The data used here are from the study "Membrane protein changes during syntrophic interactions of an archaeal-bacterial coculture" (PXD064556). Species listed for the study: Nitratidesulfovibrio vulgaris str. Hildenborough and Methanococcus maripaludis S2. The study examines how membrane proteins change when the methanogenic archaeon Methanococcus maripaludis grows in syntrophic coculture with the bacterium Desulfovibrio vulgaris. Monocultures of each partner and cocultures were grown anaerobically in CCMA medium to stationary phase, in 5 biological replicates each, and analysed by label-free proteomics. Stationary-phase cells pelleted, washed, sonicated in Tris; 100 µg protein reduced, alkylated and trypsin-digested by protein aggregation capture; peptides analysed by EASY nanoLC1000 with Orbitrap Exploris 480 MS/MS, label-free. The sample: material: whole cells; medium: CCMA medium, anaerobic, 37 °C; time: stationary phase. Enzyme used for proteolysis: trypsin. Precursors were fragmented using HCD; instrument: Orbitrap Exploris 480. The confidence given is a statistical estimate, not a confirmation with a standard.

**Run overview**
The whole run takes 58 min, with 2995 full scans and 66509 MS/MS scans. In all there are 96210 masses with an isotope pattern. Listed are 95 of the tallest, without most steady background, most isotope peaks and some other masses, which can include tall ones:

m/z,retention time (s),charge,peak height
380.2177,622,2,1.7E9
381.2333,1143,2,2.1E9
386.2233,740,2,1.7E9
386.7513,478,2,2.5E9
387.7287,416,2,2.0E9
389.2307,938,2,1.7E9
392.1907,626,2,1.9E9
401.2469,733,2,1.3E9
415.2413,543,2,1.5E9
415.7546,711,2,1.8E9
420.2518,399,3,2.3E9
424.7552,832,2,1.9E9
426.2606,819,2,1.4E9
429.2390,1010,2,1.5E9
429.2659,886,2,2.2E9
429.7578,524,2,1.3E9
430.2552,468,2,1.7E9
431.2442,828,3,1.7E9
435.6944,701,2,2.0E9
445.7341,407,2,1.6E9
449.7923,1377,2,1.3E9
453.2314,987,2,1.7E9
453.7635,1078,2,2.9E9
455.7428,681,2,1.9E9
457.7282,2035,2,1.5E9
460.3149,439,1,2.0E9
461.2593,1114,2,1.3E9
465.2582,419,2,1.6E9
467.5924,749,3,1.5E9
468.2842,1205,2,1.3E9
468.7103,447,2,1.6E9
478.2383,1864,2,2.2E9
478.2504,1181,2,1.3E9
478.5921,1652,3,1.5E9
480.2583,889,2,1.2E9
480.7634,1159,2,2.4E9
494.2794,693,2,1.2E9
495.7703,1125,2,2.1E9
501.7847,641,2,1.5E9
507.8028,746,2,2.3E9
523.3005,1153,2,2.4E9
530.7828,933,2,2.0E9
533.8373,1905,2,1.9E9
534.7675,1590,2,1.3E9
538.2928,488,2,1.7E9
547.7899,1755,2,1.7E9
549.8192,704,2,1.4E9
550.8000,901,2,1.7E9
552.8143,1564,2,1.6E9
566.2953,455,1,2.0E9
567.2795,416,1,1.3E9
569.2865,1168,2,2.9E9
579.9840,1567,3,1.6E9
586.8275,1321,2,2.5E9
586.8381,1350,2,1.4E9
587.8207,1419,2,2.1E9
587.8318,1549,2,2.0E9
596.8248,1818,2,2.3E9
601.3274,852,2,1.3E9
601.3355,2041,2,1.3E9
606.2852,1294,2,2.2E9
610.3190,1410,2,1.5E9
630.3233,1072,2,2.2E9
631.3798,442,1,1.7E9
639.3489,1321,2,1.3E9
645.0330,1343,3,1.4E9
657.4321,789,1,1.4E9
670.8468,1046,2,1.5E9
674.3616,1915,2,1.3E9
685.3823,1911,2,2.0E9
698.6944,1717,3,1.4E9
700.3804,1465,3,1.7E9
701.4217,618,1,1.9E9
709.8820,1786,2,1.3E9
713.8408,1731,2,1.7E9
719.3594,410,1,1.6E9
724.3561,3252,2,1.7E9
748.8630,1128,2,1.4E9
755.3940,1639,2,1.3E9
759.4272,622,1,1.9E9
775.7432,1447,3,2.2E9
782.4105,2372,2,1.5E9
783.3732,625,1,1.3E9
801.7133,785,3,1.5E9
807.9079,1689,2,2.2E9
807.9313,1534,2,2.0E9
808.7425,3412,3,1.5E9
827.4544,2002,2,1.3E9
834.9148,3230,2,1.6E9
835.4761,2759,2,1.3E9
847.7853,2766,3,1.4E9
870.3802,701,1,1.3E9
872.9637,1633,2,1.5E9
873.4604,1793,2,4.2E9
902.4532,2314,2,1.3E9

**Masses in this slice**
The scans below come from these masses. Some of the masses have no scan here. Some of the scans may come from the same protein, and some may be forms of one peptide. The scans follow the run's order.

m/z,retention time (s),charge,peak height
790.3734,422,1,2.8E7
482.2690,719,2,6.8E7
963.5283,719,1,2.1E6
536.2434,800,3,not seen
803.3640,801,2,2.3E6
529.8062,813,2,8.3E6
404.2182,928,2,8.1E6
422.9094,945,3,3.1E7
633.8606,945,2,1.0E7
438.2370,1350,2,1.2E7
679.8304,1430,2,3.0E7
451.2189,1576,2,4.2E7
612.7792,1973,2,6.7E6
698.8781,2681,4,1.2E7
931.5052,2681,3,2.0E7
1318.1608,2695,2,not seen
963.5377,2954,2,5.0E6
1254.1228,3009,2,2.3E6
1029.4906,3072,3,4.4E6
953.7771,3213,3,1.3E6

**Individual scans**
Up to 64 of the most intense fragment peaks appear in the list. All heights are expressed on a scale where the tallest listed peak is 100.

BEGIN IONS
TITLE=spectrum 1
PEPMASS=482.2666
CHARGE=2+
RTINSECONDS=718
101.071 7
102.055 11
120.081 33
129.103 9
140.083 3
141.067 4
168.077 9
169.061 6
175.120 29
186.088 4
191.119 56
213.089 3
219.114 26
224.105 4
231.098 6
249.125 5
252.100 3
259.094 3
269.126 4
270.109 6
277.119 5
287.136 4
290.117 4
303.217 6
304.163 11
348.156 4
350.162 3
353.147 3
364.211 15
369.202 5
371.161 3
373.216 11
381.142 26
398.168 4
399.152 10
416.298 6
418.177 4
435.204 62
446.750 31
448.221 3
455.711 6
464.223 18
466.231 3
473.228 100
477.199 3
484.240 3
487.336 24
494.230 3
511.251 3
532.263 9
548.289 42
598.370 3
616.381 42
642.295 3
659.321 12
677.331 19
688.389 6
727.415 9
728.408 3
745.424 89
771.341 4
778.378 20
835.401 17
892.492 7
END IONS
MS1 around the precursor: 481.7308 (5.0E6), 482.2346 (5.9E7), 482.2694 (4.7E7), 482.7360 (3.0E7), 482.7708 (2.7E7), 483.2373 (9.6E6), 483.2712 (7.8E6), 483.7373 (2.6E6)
Peak identities: 175.12 y1, 303.22 y2, 416.30 y3, 487.34 y4, 616.38 y5, 745.42 y6, 373.22 y6²⁺, 892.49 y7, 446.75 y7²⁺, 219.11 b2, 348.16 b3, 477.20 b4, 598.37 y5-H2O, 727.42 y6-H2O, 364.21 y6-H2O²⁺, 191.12 a2, 231.10 EE-CO internal, 249.13 FE-CO internal, 259.09 EE internal, 277.12 FE internal, 102.06 imm E, 120.08 imm F
First choice: AFEEAIKR
Conf.: 90%
Could also be: none
From: Large ribosomal subunit protein eL40 (rpl40e, P62026, Methanococcus maripaludis)
Looks chimeric with: QGTEIMER, charge 2, m/z 482.23; its peaks: 186.09 b2, 287.14 b3, 304.16 y2, 435.20 y3, 548.29 y4, 677.33 y5, 778.38 y6, 835.40 y7

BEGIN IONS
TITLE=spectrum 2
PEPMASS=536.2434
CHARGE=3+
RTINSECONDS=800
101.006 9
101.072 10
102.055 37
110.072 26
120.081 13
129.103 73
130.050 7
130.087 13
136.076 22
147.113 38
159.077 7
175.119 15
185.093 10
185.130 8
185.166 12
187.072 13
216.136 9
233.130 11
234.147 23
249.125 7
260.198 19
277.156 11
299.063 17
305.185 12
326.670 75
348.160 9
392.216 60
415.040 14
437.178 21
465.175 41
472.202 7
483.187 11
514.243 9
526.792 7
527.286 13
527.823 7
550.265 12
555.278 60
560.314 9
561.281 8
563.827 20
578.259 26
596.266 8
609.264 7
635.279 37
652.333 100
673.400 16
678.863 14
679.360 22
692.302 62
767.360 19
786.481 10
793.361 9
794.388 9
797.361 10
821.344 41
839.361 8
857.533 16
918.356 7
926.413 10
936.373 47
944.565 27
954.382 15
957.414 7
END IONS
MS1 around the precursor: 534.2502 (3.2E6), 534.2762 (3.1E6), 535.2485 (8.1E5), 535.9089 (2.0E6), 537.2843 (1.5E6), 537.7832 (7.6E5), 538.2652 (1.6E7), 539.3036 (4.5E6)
Peak identities: 147.11 y1, 234.15 y2, 305.19 y3, 392.22 y4, 555.28 y5, 652.33 y6, 326.67 y6²⁺, 767.36 y7, 483.19 b4, 596.27 b5, 839.36 b8, 954.38 b9, 129.10 y1-H2O, 130.09 y1-NH3, 216.14 y2-H2O, 465.18 b4-H2O, 578.26 b5-H2O, 635.28 b6-H2O, 692.30 b7-H2O, 821.34 b8-H2O, 936.37 b9-H2O, 102.06 a1, 159.08 SA internal, 187.07 GE internal, 348.16 PYS internal, 110.07 imm H, 136.08 imm Y
First choice: ETDHLGGEDPYSASK via the M+1 peak
Conf.: 99%
Could also be: none
From: CDP-glucose-4,6-dehydratase, putative (DVU_0073, Q72FZ0, Nitratidesulfovibrio vulgaris)

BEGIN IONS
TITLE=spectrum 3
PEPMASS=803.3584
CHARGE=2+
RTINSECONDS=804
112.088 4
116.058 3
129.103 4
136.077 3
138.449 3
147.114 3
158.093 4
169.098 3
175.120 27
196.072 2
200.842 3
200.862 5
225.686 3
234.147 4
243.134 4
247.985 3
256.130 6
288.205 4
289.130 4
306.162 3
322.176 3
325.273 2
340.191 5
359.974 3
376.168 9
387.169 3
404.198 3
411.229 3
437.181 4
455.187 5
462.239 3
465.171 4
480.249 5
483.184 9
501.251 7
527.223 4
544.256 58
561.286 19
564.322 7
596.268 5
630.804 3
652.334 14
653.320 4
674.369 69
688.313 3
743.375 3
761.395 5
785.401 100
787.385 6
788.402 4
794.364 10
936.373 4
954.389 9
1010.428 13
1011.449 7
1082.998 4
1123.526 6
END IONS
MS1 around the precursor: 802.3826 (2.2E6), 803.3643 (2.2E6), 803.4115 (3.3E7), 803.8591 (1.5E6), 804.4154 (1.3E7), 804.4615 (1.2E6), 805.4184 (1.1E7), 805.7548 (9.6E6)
Peak identities: 147.11 y1, 234.15 y2, 652.33 y6, 1010.43 y10, 1123.53 y11, 630.80 y12²⁺, 688.31 y13²⁺, 483.18 b4, 596.27 b5, 954.39 b9, 129.10 y1-H2O, 465.17 b4-H2O, 936.37 b9-H2O, 794.36 precursor-H2O²⁺, 136.08 imm Y
First choice: ETDHLGGEDPYSASK
Conf.: 99%
Could also be: none
From: CDP-glucose-4,6-dehydratase, putative (DVU_0073, Q72FZ0, Nitratidesulfovibrio vulgaris)

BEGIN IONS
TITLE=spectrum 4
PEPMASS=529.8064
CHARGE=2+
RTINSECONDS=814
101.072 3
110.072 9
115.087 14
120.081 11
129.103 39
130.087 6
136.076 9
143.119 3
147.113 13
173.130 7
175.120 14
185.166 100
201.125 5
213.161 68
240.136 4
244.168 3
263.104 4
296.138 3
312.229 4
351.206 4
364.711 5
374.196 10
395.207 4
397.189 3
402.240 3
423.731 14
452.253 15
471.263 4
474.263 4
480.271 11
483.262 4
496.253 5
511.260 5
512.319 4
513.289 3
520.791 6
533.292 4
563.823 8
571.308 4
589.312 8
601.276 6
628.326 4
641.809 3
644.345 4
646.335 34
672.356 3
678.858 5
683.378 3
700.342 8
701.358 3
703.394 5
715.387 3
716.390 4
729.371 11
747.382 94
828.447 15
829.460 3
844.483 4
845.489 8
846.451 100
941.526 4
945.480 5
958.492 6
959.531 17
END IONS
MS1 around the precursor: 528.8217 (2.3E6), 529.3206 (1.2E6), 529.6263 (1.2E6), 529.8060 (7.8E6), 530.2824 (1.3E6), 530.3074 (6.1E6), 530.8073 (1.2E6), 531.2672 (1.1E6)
Peak identities: 147.11 y1, 351.21 y3, 452.25 y4, 589.31 y5, 646.34 y6, 747.38 y7, 374.20 y7²⁺, 846.45 y8, 423.73 y8²⁺, 959.53 y9, 480.27 y9²⁺, 213.16 b2, 312.23 b3, 129.10 y1-H2O, 130.09 y1-NH3, 628.33 y6-H2O, 729.37 y7-H2O, 828.45 y8-H2O, 941.53 y9-H2O, 471.26 y9-H2O²⁺, 185.17 a2, 173.13 VT-CO internal, 201.13 VT internal, 296.14 TGH internal, 395.21 VTGH internal, 110.07 imm H, 120.08 imm F
First choice: VLVTGHTGFK
Conf.: 99%
Could also be: none
From: CDP-glucose-4,6-dehydratase, putative (DVU_0073, Q72FZ0, Nitratidesulfovibrio vulgaris)

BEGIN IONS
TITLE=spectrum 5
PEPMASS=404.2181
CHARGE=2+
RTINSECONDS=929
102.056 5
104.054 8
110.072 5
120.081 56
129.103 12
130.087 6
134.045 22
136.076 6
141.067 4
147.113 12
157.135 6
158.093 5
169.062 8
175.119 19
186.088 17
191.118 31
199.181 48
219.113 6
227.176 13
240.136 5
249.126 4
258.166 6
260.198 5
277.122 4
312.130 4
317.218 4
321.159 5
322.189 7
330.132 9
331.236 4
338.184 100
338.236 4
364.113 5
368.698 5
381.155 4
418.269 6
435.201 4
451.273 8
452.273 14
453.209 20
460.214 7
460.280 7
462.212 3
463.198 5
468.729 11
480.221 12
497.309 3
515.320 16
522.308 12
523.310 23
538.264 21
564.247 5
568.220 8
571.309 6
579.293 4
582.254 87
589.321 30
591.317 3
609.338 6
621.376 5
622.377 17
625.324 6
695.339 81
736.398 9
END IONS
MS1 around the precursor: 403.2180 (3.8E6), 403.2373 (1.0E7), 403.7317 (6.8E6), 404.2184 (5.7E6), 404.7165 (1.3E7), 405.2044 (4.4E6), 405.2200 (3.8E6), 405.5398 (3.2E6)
Relative to scan 1, the neutral mass is about 156.10 Da lighter. Shared peaks include scan 1's b2. Shifted by that mass: scan 1's y3 to 260.20 (y2 here), y4 to 331.24 (y3 here), y5 to 460.28 (y4 here), y6 to 589.32 (y5 here), y7 to 736.40 (y6 here).
Peak identities: 147.11 y1, 260.20 y2, 331.24 y3, 460.28 y4, 589.32 y5, 736.40 y6, 368.70 y6²⁺, 219.11 b2, 129.10 y1-H2O, 130.09 y1-NH3, 571.31 y5-H2O, 191.12 a2, 102.06 imm E, 120.08 imm F
First choice: AFEEAIK
Conf.: 95%
Could also be: none
From: Large ribosomal subunit protein eL40 (rpl40e, P62026, Methanococcus maripaludis)

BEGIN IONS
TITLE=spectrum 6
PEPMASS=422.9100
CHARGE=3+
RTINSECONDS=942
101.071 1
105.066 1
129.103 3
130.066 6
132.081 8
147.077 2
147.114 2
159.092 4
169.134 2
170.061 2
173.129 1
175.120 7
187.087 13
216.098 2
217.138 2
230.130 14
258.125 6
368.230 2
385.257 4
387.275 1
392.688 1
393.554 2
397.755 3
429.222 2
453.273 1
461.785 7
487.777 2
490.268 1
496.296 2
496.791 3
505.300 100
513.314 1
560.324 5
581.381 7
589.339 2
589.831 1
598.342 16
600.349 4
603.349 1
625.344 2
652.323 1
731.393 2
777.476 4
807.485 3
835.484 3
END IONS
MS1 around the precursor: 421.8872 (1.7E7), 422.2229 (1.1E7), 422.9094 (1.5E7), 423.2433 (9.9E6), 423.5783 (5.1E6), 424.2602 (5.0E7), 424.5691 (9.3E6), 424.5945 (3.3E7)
Peak identities: 175.12 y1, 385.26 y3, 581.38 y5, 397.76 y7²⁺, 461.79 y8²⁺, 505.30 y9²⁺, 598.34 y10²⁺, 258.13 b2, 368.23 y3-NH3, 777.48 y7-NH3, 453.27 y8-NH3²⁺, 496.30 y9-H2O²⁺, 496.79 y9-NH3²⁺, 589.34 y10-H2O²⁺, 589.83 y10-NH3²⁺, 230.13 a2, 216.10 SQ internal, 429.22 SQGR internal, 101.07 imm Q, 159.09 imm W
First choice: AWSQGRPVPIR
Conf.: 99%
Could also be: none
From: CDP-glucose-4,6-dehydratase, putative (DVU_0073, Q72FZ0, Nitratidesulfovibrio vulgaris)

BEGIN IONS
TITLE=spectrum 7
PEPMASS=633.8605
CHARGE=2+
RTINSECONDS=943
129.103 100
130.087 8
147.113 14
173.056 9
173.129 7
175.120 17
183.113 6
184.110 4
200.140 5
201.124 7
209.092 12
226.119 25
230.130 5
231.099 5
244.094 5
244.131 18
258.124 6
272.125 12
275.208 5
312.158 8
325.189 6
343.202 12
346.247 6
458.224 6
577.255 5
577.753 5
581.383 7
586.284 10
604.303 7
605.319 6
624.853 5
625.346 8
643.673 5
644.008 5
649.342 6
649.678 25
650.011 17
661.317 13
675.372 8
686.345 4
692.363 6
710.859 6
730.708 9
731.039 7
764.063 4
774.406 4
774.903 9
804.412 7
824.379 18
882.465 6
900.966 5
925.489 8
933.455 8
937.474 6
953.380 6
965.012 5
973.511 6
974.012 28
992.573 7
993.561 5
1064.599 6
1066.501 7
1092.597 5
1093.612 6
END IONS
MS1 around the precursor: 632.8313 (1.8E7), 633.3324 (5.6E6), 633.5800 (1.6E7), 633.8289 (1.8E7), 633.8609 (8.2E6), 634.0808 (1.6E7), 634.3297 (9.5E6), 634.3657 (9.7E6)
The same neutral mass as scan 6, at another charge and at about the same time. Shared peaks include scan 6's b2, y1 and y5.
Peak identities: 175.12 y1, 581.38 y5, 258.12 b2, 686.35 b6, 882.47 b8, 1092.60 b10, 992.57 y9-NH3, 230.13 a2, 1064.60 a10, 624.85 precursor-H2O²⁺, 625.35 precursor-NH3²⁺
First choice: AWSQGRPVPIR
Conf.: 90%
Could also be: none
From: CDP-glucose-4,6-dehydratase, putative (DVU_0073, Q72FZ0, Nitratidesulfovibrio vulgaris)

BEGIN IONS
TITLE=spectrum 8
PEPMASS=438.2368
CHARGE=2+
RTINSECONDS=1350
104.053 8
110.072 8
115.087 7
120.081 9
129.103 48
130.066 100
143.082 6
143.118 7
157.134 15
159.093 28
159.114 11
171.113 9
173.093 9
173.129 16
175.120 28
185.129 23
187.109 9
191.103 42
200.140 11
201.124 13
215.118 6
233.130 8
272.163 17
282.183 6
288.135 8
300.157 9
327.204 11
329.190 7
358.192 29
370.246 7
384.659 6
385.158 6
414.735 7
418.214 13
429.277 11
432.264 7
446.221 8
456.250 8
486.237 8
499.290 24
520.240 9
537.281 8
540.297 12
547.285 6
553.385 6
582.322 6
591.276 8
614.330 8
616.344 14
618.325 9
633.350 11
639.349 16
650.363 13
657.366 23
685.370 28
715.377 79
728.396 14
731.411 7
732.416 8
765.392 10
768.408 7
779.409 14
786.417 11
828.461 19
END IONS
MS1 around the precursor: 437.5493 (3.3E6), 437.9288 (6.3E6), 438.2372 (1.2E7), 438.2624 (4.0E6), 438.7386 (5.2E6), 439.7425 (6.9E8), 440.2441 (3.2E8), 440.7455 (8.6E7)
Peak identities: 191.10 y2, 200.14 b2, 370.25 b4, 499.29 b5, 685.37 b6, 786.42 b7, 173.09 y2-H2O, 768.41 b7-H2O, 159.09 imm W
First choice: AKGLEWTA
Conf.: 98%
Could also be: none
From: CDP-glucose-4,6-dehydratase, putative (DVU_0073, Q72FZ0, Nitratidesulfovibrio vulgaris)
Looks chimeric with: VSIAILPADEKR, charge 3, m/z 437.93; its peaks: 175.12 y1, 187.11 b2, 547.29 y4, 618.33 y5, 715.38 y6, 828.46 y7

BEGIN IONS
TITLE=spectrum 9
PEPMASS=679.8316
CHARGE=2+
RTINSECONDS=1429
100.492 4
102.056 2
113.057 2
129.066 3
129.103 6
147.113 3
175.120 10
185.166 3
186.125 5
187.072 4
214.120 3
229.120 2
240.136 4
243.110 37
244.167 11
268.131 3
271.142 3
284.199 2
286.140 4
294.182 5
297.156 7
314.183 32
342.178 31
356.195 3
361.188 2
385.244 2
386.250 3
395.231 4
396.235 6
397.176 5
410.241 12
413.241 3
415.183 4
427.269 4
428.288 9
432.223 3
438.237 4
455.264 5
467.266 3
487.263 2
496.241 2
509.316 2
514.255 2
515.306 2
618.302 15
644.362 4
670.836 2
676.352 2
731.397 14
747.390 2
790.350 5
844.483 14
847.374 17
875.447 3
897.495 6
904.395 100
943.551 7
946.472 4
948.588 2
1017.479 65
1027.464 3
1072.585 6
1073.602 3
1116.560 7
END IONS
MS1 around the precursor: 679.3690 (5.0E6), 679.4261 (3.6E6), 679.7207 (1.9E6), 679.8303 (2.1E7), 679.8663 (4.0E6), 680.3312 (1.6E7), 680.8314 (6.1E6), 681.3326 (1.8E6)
Peak identities: 175.12 y1, 361.19 y3, 432.22 y4, 618.30 y5, 790.35 y7, 847.37 y8, 904.40 y9, 1017.48 y10, 129.07 b2, 243.11 b3, 342.18 b4, 455.26 b5, 415.18 y8-H2O²⁺, 438.24 b5-NH3, 314.18 a4, 427.27 a5, 186.13 NV-CO internal, 214.12 NV internal, 271.14 GNV internal
First choice: AGNVIGGGDWAADR
Conf.: 99%
Could also be: none
From: CDP-glucose-4,6-dehydratase, putative (DVU_0073, Q72FZ0, Nitratidesulfovibrio vulgaris)
Looks chimeric with: EGVEVISSEPLAK, charge 2, m/z 679.37; its peaks: 147.11 y1, 187.07 b2, 286.14 b3, 428.29 y4, 514.26 b5, 644.36 y6, 731.40 y7, 844.48 y8, 943.55 y9

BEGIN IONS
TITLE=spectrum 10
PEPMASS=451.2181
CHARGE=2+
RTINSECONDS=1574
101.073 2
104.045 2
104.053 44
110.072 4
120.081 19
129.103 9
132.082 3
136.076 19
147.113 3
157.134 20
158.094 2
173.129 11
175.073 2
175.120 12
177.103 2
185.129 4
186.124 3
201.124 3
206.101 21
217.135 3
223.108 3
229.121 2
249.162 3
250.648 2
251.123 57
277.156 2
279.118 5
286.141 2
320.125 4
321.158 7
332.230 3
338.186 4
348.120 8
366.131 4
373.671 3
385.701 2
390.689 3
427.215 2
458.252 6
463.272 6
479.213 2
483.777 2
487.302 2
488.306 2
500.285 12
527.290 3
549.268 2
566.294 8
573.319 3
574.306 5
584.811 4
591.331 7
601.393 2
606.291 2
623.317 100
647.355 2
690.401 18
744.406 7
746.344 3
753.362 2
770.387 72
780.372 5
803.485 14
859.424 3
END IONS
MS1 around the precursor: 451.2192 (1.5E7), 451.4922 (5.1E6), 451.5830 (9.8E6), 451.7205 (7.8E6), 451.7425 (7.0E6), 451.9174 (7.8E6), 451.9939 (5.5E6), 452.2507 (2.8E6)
Peak identities: 175.12 y1, 338.19 y2, 566.29 y4, 623.32 y5, 770.39 y6, 385.70 y6²⁺, 279.12 b2, 158.09 y1-NH3, 321.16 y2-NH3, 549.27 y4-NH3, 606.29 y5-NH3, 753.36 y6-NH3, 251.12 a2, 201.12 DI-CO internal, 229.12 DI internal, 249.16 IY-CO internal, 277.16 IY internal, 286.14 GDI internal, 320.13 FGD internal, 104.05 imm M, 120.08 imm F, 136.08 imm Y
First choice: MFGDIYR
Conf.: 99%
Could also be: none
From: CDP-glucose-4,6-dehydratase, putative (DVU_0073, Q72FZ0, Nitratidesulfovibrio vulgaris)
Looks chimeric with: ALDSYLVQMGKK, charge 3, m/z 451.58; its peaks: 147.11 y1, 185.13 b2, 332.23 y3, 463.27 y4, 591.33 y5, 690.40 y6, 803.49 y7

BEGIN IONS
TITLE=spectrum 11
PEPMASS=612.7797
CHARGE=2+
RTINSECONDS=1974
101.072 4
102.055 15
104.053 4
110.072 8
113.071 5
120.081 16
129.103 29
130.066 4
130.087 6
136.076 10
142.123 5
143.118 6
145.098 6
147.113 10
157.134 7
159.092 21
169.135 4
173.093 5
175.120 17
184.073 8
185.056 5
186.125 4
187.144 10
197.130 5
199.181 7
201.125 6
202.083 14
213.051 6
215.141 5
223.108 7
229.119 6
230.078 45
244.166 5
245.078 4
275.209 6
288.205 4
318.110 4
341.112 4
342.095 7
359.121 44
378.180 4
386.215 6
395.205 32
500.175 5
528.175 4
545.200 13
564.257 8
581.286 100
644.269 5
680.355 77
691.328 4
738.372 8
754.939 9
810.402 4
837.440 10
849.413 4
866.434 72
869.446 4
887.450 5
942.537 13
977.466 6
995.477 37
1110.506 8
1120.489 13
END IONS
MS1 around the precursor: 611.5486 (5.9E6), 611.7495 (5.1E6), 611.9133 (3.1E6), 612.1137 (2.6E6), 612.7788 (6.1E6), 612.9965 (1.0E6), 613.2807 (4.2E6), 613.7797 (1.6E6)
Peak identities: 175.12 y1, 395.21 y3, 581.29 y4, 680.36 y5, 866.43 y6, 995.48 y7, 1110.51 y8, 230.08 b2, 359.12 b3, 545.20 b4, 644.27 b5, 378.18 y3-NH3, 564.26 y4-NH3, 849.41 y6-NH3, 977.47 y7-H2O, 213.05 b2-NH3, 341.11 b3-H2O, 342.10 b3-NH3, 528.18 b4-NH3, 202.08 a2, 245.08 DE internal, 102.06 imm E, 136.08 imm Y, 159.09 imm W
First choice: NDEWVWGYR
Conf.: 99%
Could also be: none
From: CDP-glucose-4,6-dehydratase, putative (DVU_0073, Q72FZ0, Nitratidesulfovibrio vulgaris)

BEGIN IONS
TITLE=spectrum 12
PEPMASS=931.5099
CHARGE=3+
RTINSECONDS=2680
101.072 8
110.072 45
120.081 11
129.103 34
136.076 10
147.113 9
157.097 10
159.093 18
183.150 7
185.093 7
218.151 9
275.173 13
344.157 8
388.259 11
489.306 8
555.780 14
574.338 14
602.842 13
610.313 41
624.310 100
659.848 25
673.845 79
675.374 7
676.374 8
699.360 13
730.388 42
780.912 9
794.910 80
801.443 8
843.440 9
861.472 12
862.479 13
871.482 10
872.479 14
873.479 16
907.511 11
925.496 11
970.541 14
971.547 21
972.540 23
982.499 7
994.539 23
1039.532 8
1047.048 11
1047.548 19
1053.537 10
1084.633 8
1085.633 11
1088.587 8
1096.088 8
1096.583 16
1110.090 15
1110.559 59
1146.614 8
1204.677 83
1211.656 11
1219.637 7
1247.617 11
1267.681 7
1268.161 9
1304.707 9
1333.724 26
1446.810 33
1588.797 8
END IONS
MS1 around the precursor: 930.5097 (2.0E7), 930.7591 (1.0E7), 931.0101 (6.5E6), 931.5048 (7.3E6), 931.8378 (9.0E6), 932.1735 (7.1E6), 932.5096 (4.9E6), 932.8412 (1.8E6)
Peak identities: 147.11 y1, 218.15 y2, 275.17 y3, 388.26 y4, 574.34 y5, 907.51 y8, 994.54 y9, 1204.68 y11, 602.84 y11²⁺, 1333.72 y12, 1446.81 y13, 1211.66 y21²⁺, 1304.71 y22²⁺, 185.09 b2, 699.36 b6, 982.50 b8, 1110.56 b9, 555.78 b9²⁺, 1247.62 b10, 624.31 b10²⁺, 673.85 b11²⁺, 730.39 b12²⁺, 1588.80 b13, 794.91 b13²⁺, 843.44 b14²⁺, 1053.54 b18²⁺, 1110.09 b19²⁺, 129.10 y1-H2O, 157.10 a2, 925.50 precursor-H2O³⁺, 101.07 imm Q, 110.07 imm H, 136.08 imm Y, 159.09 imm W
First choice: SPWATRPWQHVLEPLSGYLWLGAK
Conf.: 90%
Could also be: none
From: CDP-glucose-4,6-dehydratase, putative (DVU_0073, Q72FZ0, Nitratidesulfovibrio vulgaris)

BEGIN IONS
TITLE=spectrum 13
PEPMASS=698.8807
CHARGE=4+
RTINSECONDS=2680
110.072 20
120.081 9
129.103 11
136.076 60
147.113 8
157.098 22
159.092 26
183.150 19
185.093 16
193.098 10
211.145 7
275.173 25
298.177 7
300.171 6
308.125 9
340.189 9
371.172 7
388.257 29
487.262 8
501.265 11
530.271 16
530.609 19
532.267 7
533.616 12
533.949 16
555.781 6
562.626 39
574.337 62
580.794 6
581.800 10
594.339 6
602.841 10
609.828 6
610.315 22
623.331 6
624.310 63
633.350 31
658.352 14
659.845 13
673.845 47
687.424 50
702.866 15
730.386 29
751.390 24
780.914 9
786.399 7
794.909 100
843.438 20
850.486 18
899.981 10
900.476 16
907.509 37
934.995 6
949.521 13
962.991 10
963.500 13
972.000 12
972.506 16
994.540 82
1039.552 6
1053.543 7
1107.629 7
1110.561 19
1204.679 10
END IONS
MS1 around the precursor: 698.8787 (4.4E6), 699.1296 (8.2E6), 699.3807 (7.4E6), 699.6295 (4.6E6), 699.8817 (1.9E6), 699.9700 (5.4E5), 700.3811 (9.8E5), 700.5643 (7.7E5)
The same neutral mass as scan 12, at another charge and at about the same time. Recurring here: scan 12's y1, y3, y4, y5, y8, y9, y11 and y11²⁺.
Peak identities: 147.11 y1, 275.17 y3, 388.26 y4, 574.34 y5, 687.42 y6, 850.49 y7, 907.51 y8, 994.54 y9, 1107.63 y10, 1204.68 y11, 602.84 y11²⁺, 185.09 b2, 371.17 b3, 1110.56 b9, 555.78 b9²⁺, 624.31 b10²⁺, 673.85 b11²⁺, 730.39 b12²⁺, 487.26 b12³⁺, 794.91 b13²⁺, 530.27 b13³⁺, 843.44 b14²⁺, 562.63 b14³⁺, 899.98 b15²⁺, 972.00 b17²⁺, 1053.54 b18²⁺, 129.10 y1-H2O, 786.40 b13-NH3²⁺, 962.99 b17-H2O²⁺, 963.50 b17-NH3²⁺, 157.10 a2, 183.15 PL-CO internal, 211.15 PL internal, 298.18 PLS internal, 300.17 LW internal, 308.13 SGY internal, 340.19 LEP internal, 110.07 imm H, 136.08 imm Y, 159.09 imm W, 530.61 b13³⁺ isotope, 900.48 b15²⁺ isotope, 972.51 b17²⁺ isotope
First choice: SPWATRPWQHVLEPLSGYLWLGAK
Conf.: 99%
Could also be: none
From: CDP-glucose-4,6-dehydratase, putative (DVU_0073, Q72FZ0, Nitratidesulfovibrio vulgaris)

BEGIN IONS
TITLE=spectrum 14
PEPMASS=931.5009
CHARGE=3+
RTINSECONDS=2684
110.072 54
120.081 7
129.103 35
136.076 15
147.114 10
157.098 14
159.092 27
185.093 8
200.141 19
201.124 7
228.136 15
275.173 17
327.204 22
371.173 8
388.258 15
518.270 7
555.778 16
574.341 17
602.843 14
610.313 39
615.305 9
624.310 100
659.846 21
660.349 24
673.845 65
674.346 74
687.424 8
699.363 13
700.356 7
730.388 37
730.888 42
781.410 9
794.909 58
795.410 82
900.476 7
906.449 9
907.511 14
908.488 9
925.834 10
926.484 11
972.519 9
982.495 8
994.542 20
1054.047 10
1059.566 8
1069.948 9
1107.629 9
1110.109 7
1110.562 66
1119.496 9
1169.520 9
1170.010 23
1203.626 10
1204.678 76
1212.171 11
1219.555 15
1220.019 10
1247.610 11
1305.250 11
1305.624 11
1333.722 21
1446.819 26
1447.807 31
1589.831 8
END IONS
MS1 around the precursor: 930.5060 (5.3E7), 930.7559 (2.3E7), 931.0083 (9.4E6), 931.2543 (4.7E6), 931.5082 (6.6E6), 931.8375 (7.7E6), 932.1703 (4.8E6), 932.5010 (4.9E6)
Same neutral mass as scan 13, in a different charge state and at about the same time. Recurring here: that scan's y4, y5, y6, y8, y9, y10, y11 and y11²⁺.
Peak identities: 147.11 y1, 275.17 y3, 388.26 y4, 574.34 y5, 687.42 y6, 907.51 y8, 994.54 y9, 1107.63 y10, 1204.68 y11, 602.84 y11²⁺, 1333.72 y12, 1446.82 y13, 185.09 b2, 371.17 b3, 699.36 b6, 982.50 b8, 1110.56 b9, 555.78 b9²⁺, 1247.61 b10, 624.31 b10²⁺, 673.85 b11²⁺, 730.39 b12²⁺, 794.91 b13²⁺, 129.10 y1-H2O, 200.14 y2-H2O, 201.12 y2-NH3, 615.31 b10-H2O²⁺, 157.10 a2, 110.07 imm H, 136.08 imm Y, 159.09 imm W, 674.35 b11²⁺ isotope, 730.89 b12²⁺ isotope, 795.41 b13²⁺ isotope
First choice: SPWATRPWQHVLEPLSGYLWLGAK
Conf.: 99%
Could also be: none
From: CDP-glucose-4,6-dehydratase, putative (DVU_0073, Q72FZ0, Nitratidesulfovibrio vulgaris)

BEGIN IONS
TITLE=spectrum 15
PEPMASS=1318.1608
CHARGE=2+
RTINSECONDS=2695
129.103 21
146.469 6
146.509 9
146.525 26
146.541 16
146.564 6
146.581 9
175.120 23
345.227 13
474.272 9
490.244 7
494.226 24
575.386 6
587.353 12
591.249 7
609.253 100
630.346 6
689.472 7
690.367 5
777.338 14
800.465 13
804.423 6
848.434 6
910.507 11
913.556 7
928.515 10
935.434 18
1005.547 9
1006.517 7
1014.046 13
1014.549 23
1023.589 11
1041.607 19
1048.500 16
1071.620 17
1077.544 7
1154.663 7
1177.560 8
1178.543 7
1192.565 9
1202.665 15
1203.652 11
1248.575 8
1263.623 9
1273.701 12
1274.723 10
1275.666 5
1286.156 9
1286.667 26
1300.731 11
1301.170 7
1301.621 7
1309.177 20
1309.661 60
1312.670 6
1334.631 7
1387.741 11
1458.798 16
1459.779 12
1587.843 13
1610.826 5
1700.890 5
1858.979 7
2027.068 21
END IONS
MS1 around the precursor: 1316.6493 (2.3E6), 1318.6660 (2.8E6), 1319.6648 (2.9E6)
Peak identities: 175.12 y1, 345.23 y3, 474.27 y4, 587.35 y5, 800.47 y7, 913.56 y8, 1071.62 y10, 1202.67 y11, 1273.70 y12, 1387.74 y13, 1458.80 y14, 1587.84 y15, 1700.89 y16, 1858.98 y18, 2027.07 y20, 1014.05 y20²⁺, 494.23 b4, 609.25 b5, 777.34 b7, 1048.50 b10, 1248.58 b12, 591.25 b5-H2O, 1309.66 precursor-NH3²⁺, 1014.55 y20²⁺ isotope
First choice: KSYDDPAGTIEANAMGTLNVLEAVR
Conf.: 99%
Could also be: none
From: CDP-glucose-4,6-dehydratase, putative (DVU_0073, Q72FZ0, Nitratidesulfovibrio vulgaris)

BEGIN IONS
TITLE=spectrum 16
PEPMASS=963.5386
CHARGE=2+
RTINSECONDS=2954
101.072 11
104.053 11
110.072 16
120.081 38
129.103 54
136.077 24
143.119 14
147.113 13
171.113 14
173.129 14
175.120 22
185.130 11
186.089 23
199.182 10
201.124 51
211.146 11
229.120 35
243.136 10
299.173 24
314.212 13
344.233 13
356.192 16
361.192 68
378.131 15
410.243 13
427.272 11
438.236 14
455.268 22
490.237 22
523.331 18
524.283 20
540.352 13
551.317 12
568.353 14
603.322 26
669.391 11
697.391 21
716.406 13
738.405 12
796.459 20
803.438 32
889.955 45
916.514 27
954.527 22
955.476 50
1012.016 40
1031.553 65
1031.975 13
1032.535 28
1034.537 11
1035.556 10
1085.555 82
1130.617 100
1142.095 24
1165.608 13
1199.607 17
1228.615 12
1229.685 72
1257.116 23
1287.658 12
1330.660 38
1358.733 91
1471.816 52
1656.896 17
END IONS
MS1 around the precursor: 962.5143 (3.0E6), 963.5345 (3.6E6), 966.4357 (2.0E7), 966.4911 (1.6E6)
Peak identities: 147.11 y1, 1358.73 y12, 1471.82 y13, 455.27 b4, 568.35 b5, 129.10 y1-H2O, 1228.62 y11-NH3, 438.24 b4-NH3, 427.27 a4, 954.53 precursor-H2O²⁺, 101.07 imm Q, 104.05 imm M, 120.08 imm F, 143.12 imm K(ac)
First choice: GK[+42.0106]VQLLLTSPPFPMNNK
Conf.: 45%
Could also be: none
From: Type II methyltransferase (HNP93_001369, A0A7J9P7E3, Methanococcus maripaludis), if the peptide is right

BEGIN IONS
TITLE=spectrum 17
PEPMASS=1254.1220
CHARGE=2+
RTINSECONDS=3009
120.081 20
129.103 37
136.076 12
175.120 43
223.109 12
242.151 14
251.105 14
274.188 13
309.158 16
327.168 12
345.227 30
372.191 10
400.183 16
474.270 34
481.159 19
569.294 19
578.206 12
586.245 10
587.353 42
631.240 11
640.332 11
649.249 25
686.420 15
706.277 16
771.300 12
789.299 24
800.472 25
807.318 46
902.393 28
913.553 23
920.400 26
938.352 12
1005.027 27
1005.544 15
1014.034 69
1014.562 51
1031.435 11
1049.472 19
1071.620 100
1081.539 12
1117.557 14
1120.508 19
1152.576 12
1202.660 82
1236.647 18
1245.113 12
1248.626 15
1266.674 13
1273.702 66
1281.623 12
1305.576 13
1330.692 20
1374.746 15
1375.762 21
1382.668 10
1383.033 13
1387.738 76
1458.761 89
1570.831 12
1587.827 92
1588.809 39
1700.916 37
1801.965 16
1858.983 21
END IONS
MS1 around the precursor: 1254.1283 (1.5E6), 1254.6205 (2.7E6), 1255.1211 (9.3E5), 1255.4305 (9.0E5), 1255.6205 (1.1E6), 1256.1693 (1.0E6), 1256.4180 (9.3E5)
Compared with scan 15, the neutral mass is about 128.08 Da lighter. Recurring here: that scan's y10, y11, y12, y13, y15, y16, y18 and y20²⁺. Moved by the same mass: that scan's b7 to 649.25 (b6 here).
Peak identities: 175.12 y1, 274.19 y2, 345.23 y3, 474.27 y4, 587.35 y5, 686.42 y6, 800.47 y7, 913.55 y8, 1071.62 y10, 1202.66 y11, 1273.70 y12, 1387.74 y13, 1458.76 y14, 1587.83 y15, 1700.92 y16, 1801.97 y17, 1858.98 y18, 1014.03 y20²⁺, 251.11 b2, 481.16 b4, 578.21 b5, 649.25 b6, 706.28 b7, 807.32 b8, 920.40 b9, 1305.58 b13, 1005.03 y20-H2O²⁺, 631.24 b6-H2O, 789.30 b8-H2O, 902.39 b9-H2O, 1031.44 b10-H2O, 223.11 a2, 1245.11 precursor-H2O²⁺, 327.17 PAGT internal, 569.29 PAGTIE internal, 136.08 imm Y
First choice: SYDDPAGTIEANAMGTLNVLEAVR
Conf.: 99%
Could also be: none
From: CDP-glucose-4,6-dehydratase, putative (DVU_0073, Q72FZ0, Nitratidesulfovibrio vulgaris)

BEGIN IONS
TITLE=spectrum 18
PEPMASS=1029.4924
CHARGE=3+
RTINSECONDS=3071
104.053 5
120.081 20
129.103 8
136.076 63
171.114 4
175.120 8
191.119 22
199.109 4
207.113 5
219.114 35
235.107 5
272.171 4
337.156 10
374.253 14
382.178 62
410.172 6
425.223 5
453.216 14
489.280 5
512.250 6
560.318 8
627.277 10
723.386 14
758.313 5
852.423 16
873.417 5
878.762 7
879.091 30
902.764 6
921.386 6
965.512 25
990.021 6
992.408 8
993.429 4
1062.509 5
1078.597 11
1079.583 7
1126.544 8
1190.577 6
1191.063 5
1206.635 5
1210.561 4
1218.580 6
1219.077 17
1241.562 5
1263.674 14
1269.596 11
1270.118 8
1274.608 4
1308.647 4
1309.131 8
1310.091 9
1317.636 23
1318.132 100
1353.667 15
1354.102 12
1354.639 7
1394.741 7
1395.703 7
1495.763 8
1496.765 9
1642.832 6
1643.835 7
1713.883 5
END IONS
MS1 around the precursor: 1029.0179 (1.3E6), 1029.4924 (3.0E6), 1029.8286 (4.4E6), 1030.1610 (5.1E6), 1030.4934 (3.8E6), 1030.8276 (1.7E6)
Peak identities: 175.12 y1, 374.25 y3, 489.28 y4, 560.32 y5, 723.39 y6, 852.42 y7, 965.51 y8, 1078.60 y9, 1263.67 y11, 1495.76 y13, 1642.83 y14, 1713.88 y15, 1218.58 y22²⁺, 1317.64 y24²⁺, 219.11 b2, 382.18 b3, 453.22 b4, 191.12 a2, 425.22 a4, 171.11 PT-CO internal, 199.11 PT internal, 207.11 YA-CO internal, 235.11 YA internal, 512.25 PTGGAQ internal, 104.05 imm M, 120.08 imm F, 136.08 imm Y, 1219.08 y22²⁺ isotope, 1496.77 y13 isotope, 1643.84 y14 isotope
First choice: AFYAPTGGAQDMYAFTMGQILEYADKAR
Conf.: 99%
Could also be: none
From: CDP-glucose-4,6-dehydratase, putative (DVU_0073, Q72FZ0, Nitratidesulfovibrio vulgaris)

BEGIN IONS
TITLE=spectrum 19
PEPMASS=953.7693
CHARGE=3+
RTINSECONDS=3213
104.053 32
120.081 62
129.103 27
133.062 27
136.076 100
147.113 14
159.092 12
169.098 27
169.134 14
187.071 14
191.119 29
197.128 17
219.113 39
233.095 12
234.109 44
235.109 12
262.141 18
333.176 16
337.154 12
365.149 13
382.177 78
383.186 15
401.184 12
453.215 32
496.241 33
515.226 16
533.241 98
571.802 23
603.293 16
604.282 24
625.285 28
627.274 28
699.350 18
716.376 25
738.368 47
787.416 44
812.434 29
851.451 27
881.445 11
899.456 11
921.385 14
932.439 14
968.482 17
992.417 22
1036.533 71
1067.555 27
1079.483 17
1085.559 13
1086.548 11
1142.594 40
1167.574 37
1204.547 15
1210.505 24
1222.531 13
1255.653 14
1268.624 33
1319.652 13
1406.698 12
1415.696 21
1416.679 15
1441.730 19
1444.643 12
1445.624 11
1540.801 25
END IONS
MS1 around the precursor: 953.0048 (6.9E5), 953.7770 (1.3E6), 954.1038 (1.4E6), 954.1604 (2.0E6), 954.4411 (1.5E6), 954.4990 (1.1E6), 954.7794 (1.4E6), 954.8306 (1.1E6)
Compared with scan 18, this peptide measures about 227.17 Da lighter. The peaks in common include scan 18's b2, b3 and b4.
Peak identities: 147.11 y1, 262.14 y2, 333.18 y3, 496.24 y4, 625.29 y5, 738.37 y6, 851.45 y7, 1036.53 y9, 1167.57 y10, 1268.62 y11, 1415.70 y12, 219.11 b2, 382.18 b3, 453.22 b4, 1079.48 b11, 129.10 y1-H2O, 699.35 y12-H2O²⁺, 191.12 a2, 169.10 AP internal, 187.07 AD internal, 233.10 TM internal, 235.11 YA internal, 104.05 imm M, 120.08 imm F, 136.08 imm Y
First choice: AFYAPTGGAQDMYAFTMGQILEYADK
Conf.: 90%
Could also be: none
From: CDP-glucose-4,6-dehydratase, putative (DVU_0073, Q72FZ0, Nitratidesulfovibrio vulgaris)

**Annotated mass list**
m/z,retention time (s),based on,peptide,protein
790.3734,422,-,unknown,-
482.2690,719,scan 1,AFEEAIKR,rpl40e
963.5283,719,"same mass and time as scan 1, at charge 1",AFEEAIKR,rpl40e
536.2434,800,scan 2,ETDHLGGEDPYSASK via the M+1 peak,"CDP-glucose-4,6-dehydratase, putative (Q72FZ0)"
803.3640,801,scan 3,ETDHLGGEDPYSASK,"CDP-glucose-4,6-dehydratase, putative (Q72FZ0)"
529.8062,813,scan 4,VLVTGHTGFK,"CDP-glucose-4,6-dehydratase, putative (Q72FZ0)"
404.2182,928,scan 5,AFEEAIK,rpl40e
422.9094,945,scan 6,AWSQGRPVPIR,"CDP-glucose-4,6-dehydratase, putative (Q72FZ0)"
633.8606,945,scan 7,AWSQGRPVPIR,"CDP-glucose-4,6-dehydratase, putative (Q72FZ0)"
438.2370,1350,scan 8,AKGLEWTA,"CDP-glucose-4,6-dehydratase, putative (Q72FZ0)"
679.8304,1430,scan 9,AGNVIGGGDWAADR,"CDP-glucose-4,6-dehydratase, putative (Q72FZ0)"
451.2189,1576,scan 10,MFGDIYR,"CDP-glucose-4,6-dehydratase, putative (Q72FZ0)"
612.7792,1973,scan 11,NDEWVWGYR,"CDP-glucose-4,6-dehydratase, putative (Q72FZ0)"
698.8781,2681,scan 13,SPWATRPWQHVLEPLSGYLWLGAK,"CDP-glucose-4,6-dehydratase, putative (Q72FZ0)"
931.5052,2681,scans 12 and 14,SPWATRPWQHVLEPLSGYLWLGAK,"CDP-glucose-4,6-dehydratase, putative (Q72FZ0)"
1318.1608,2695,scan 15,KSYDDPAGTIEANAMGTLNVLEAVR,"CDP-glucose-4,6-dehydratase, putative (Q72FZ0)"
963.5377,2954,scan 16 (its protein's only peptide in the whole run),GK[+42.0106]VQLLLTSPPFPMNNK (only a guess),"Type II methyltransferase (A0A7J9P7E3), if the peptide is right (rests on one peptide)"
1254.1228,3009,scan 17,SYDDPAGTIEANAMGTLNVLEAVR,"CDP-glucose-4,6-dehydratase, putative (Q72FZ0)"
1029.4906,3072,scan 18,AFYAPTGGAQDMYAFTMGQILEYADKAR,"CDP-glucose-4,6-dehydratase, putative (Q72FZ0)"
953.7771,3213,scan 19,AFYAPTGGAQDMYAFTMGQILEYADK,"CDP-glucose-4,6-dehydratase, putative (Q72FZ0)"

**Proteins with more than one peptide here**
- Scans 1 and 5: 2 peptides of Large ribosomal subunit protein eL40 (rpl40e, P62026, Methanococcus maripaludis). These scans cover residues 2-9 of its 47 residues.
- Scans 2, 3, 4, 6, 7, 8, 9, 10, 11, 12, 13, 14, 15, 17, 18 and 19: 12 peptides of CDP-glucose-4,6-dehydratase, putative (DVU_0073, Q72FZ0, Nitratidesulfovibrio vulgaris). These scans cover residues 1-7, 11-20, 94-118, 137-160, 186-199, 207-241 and 333-368 of its 368 residues.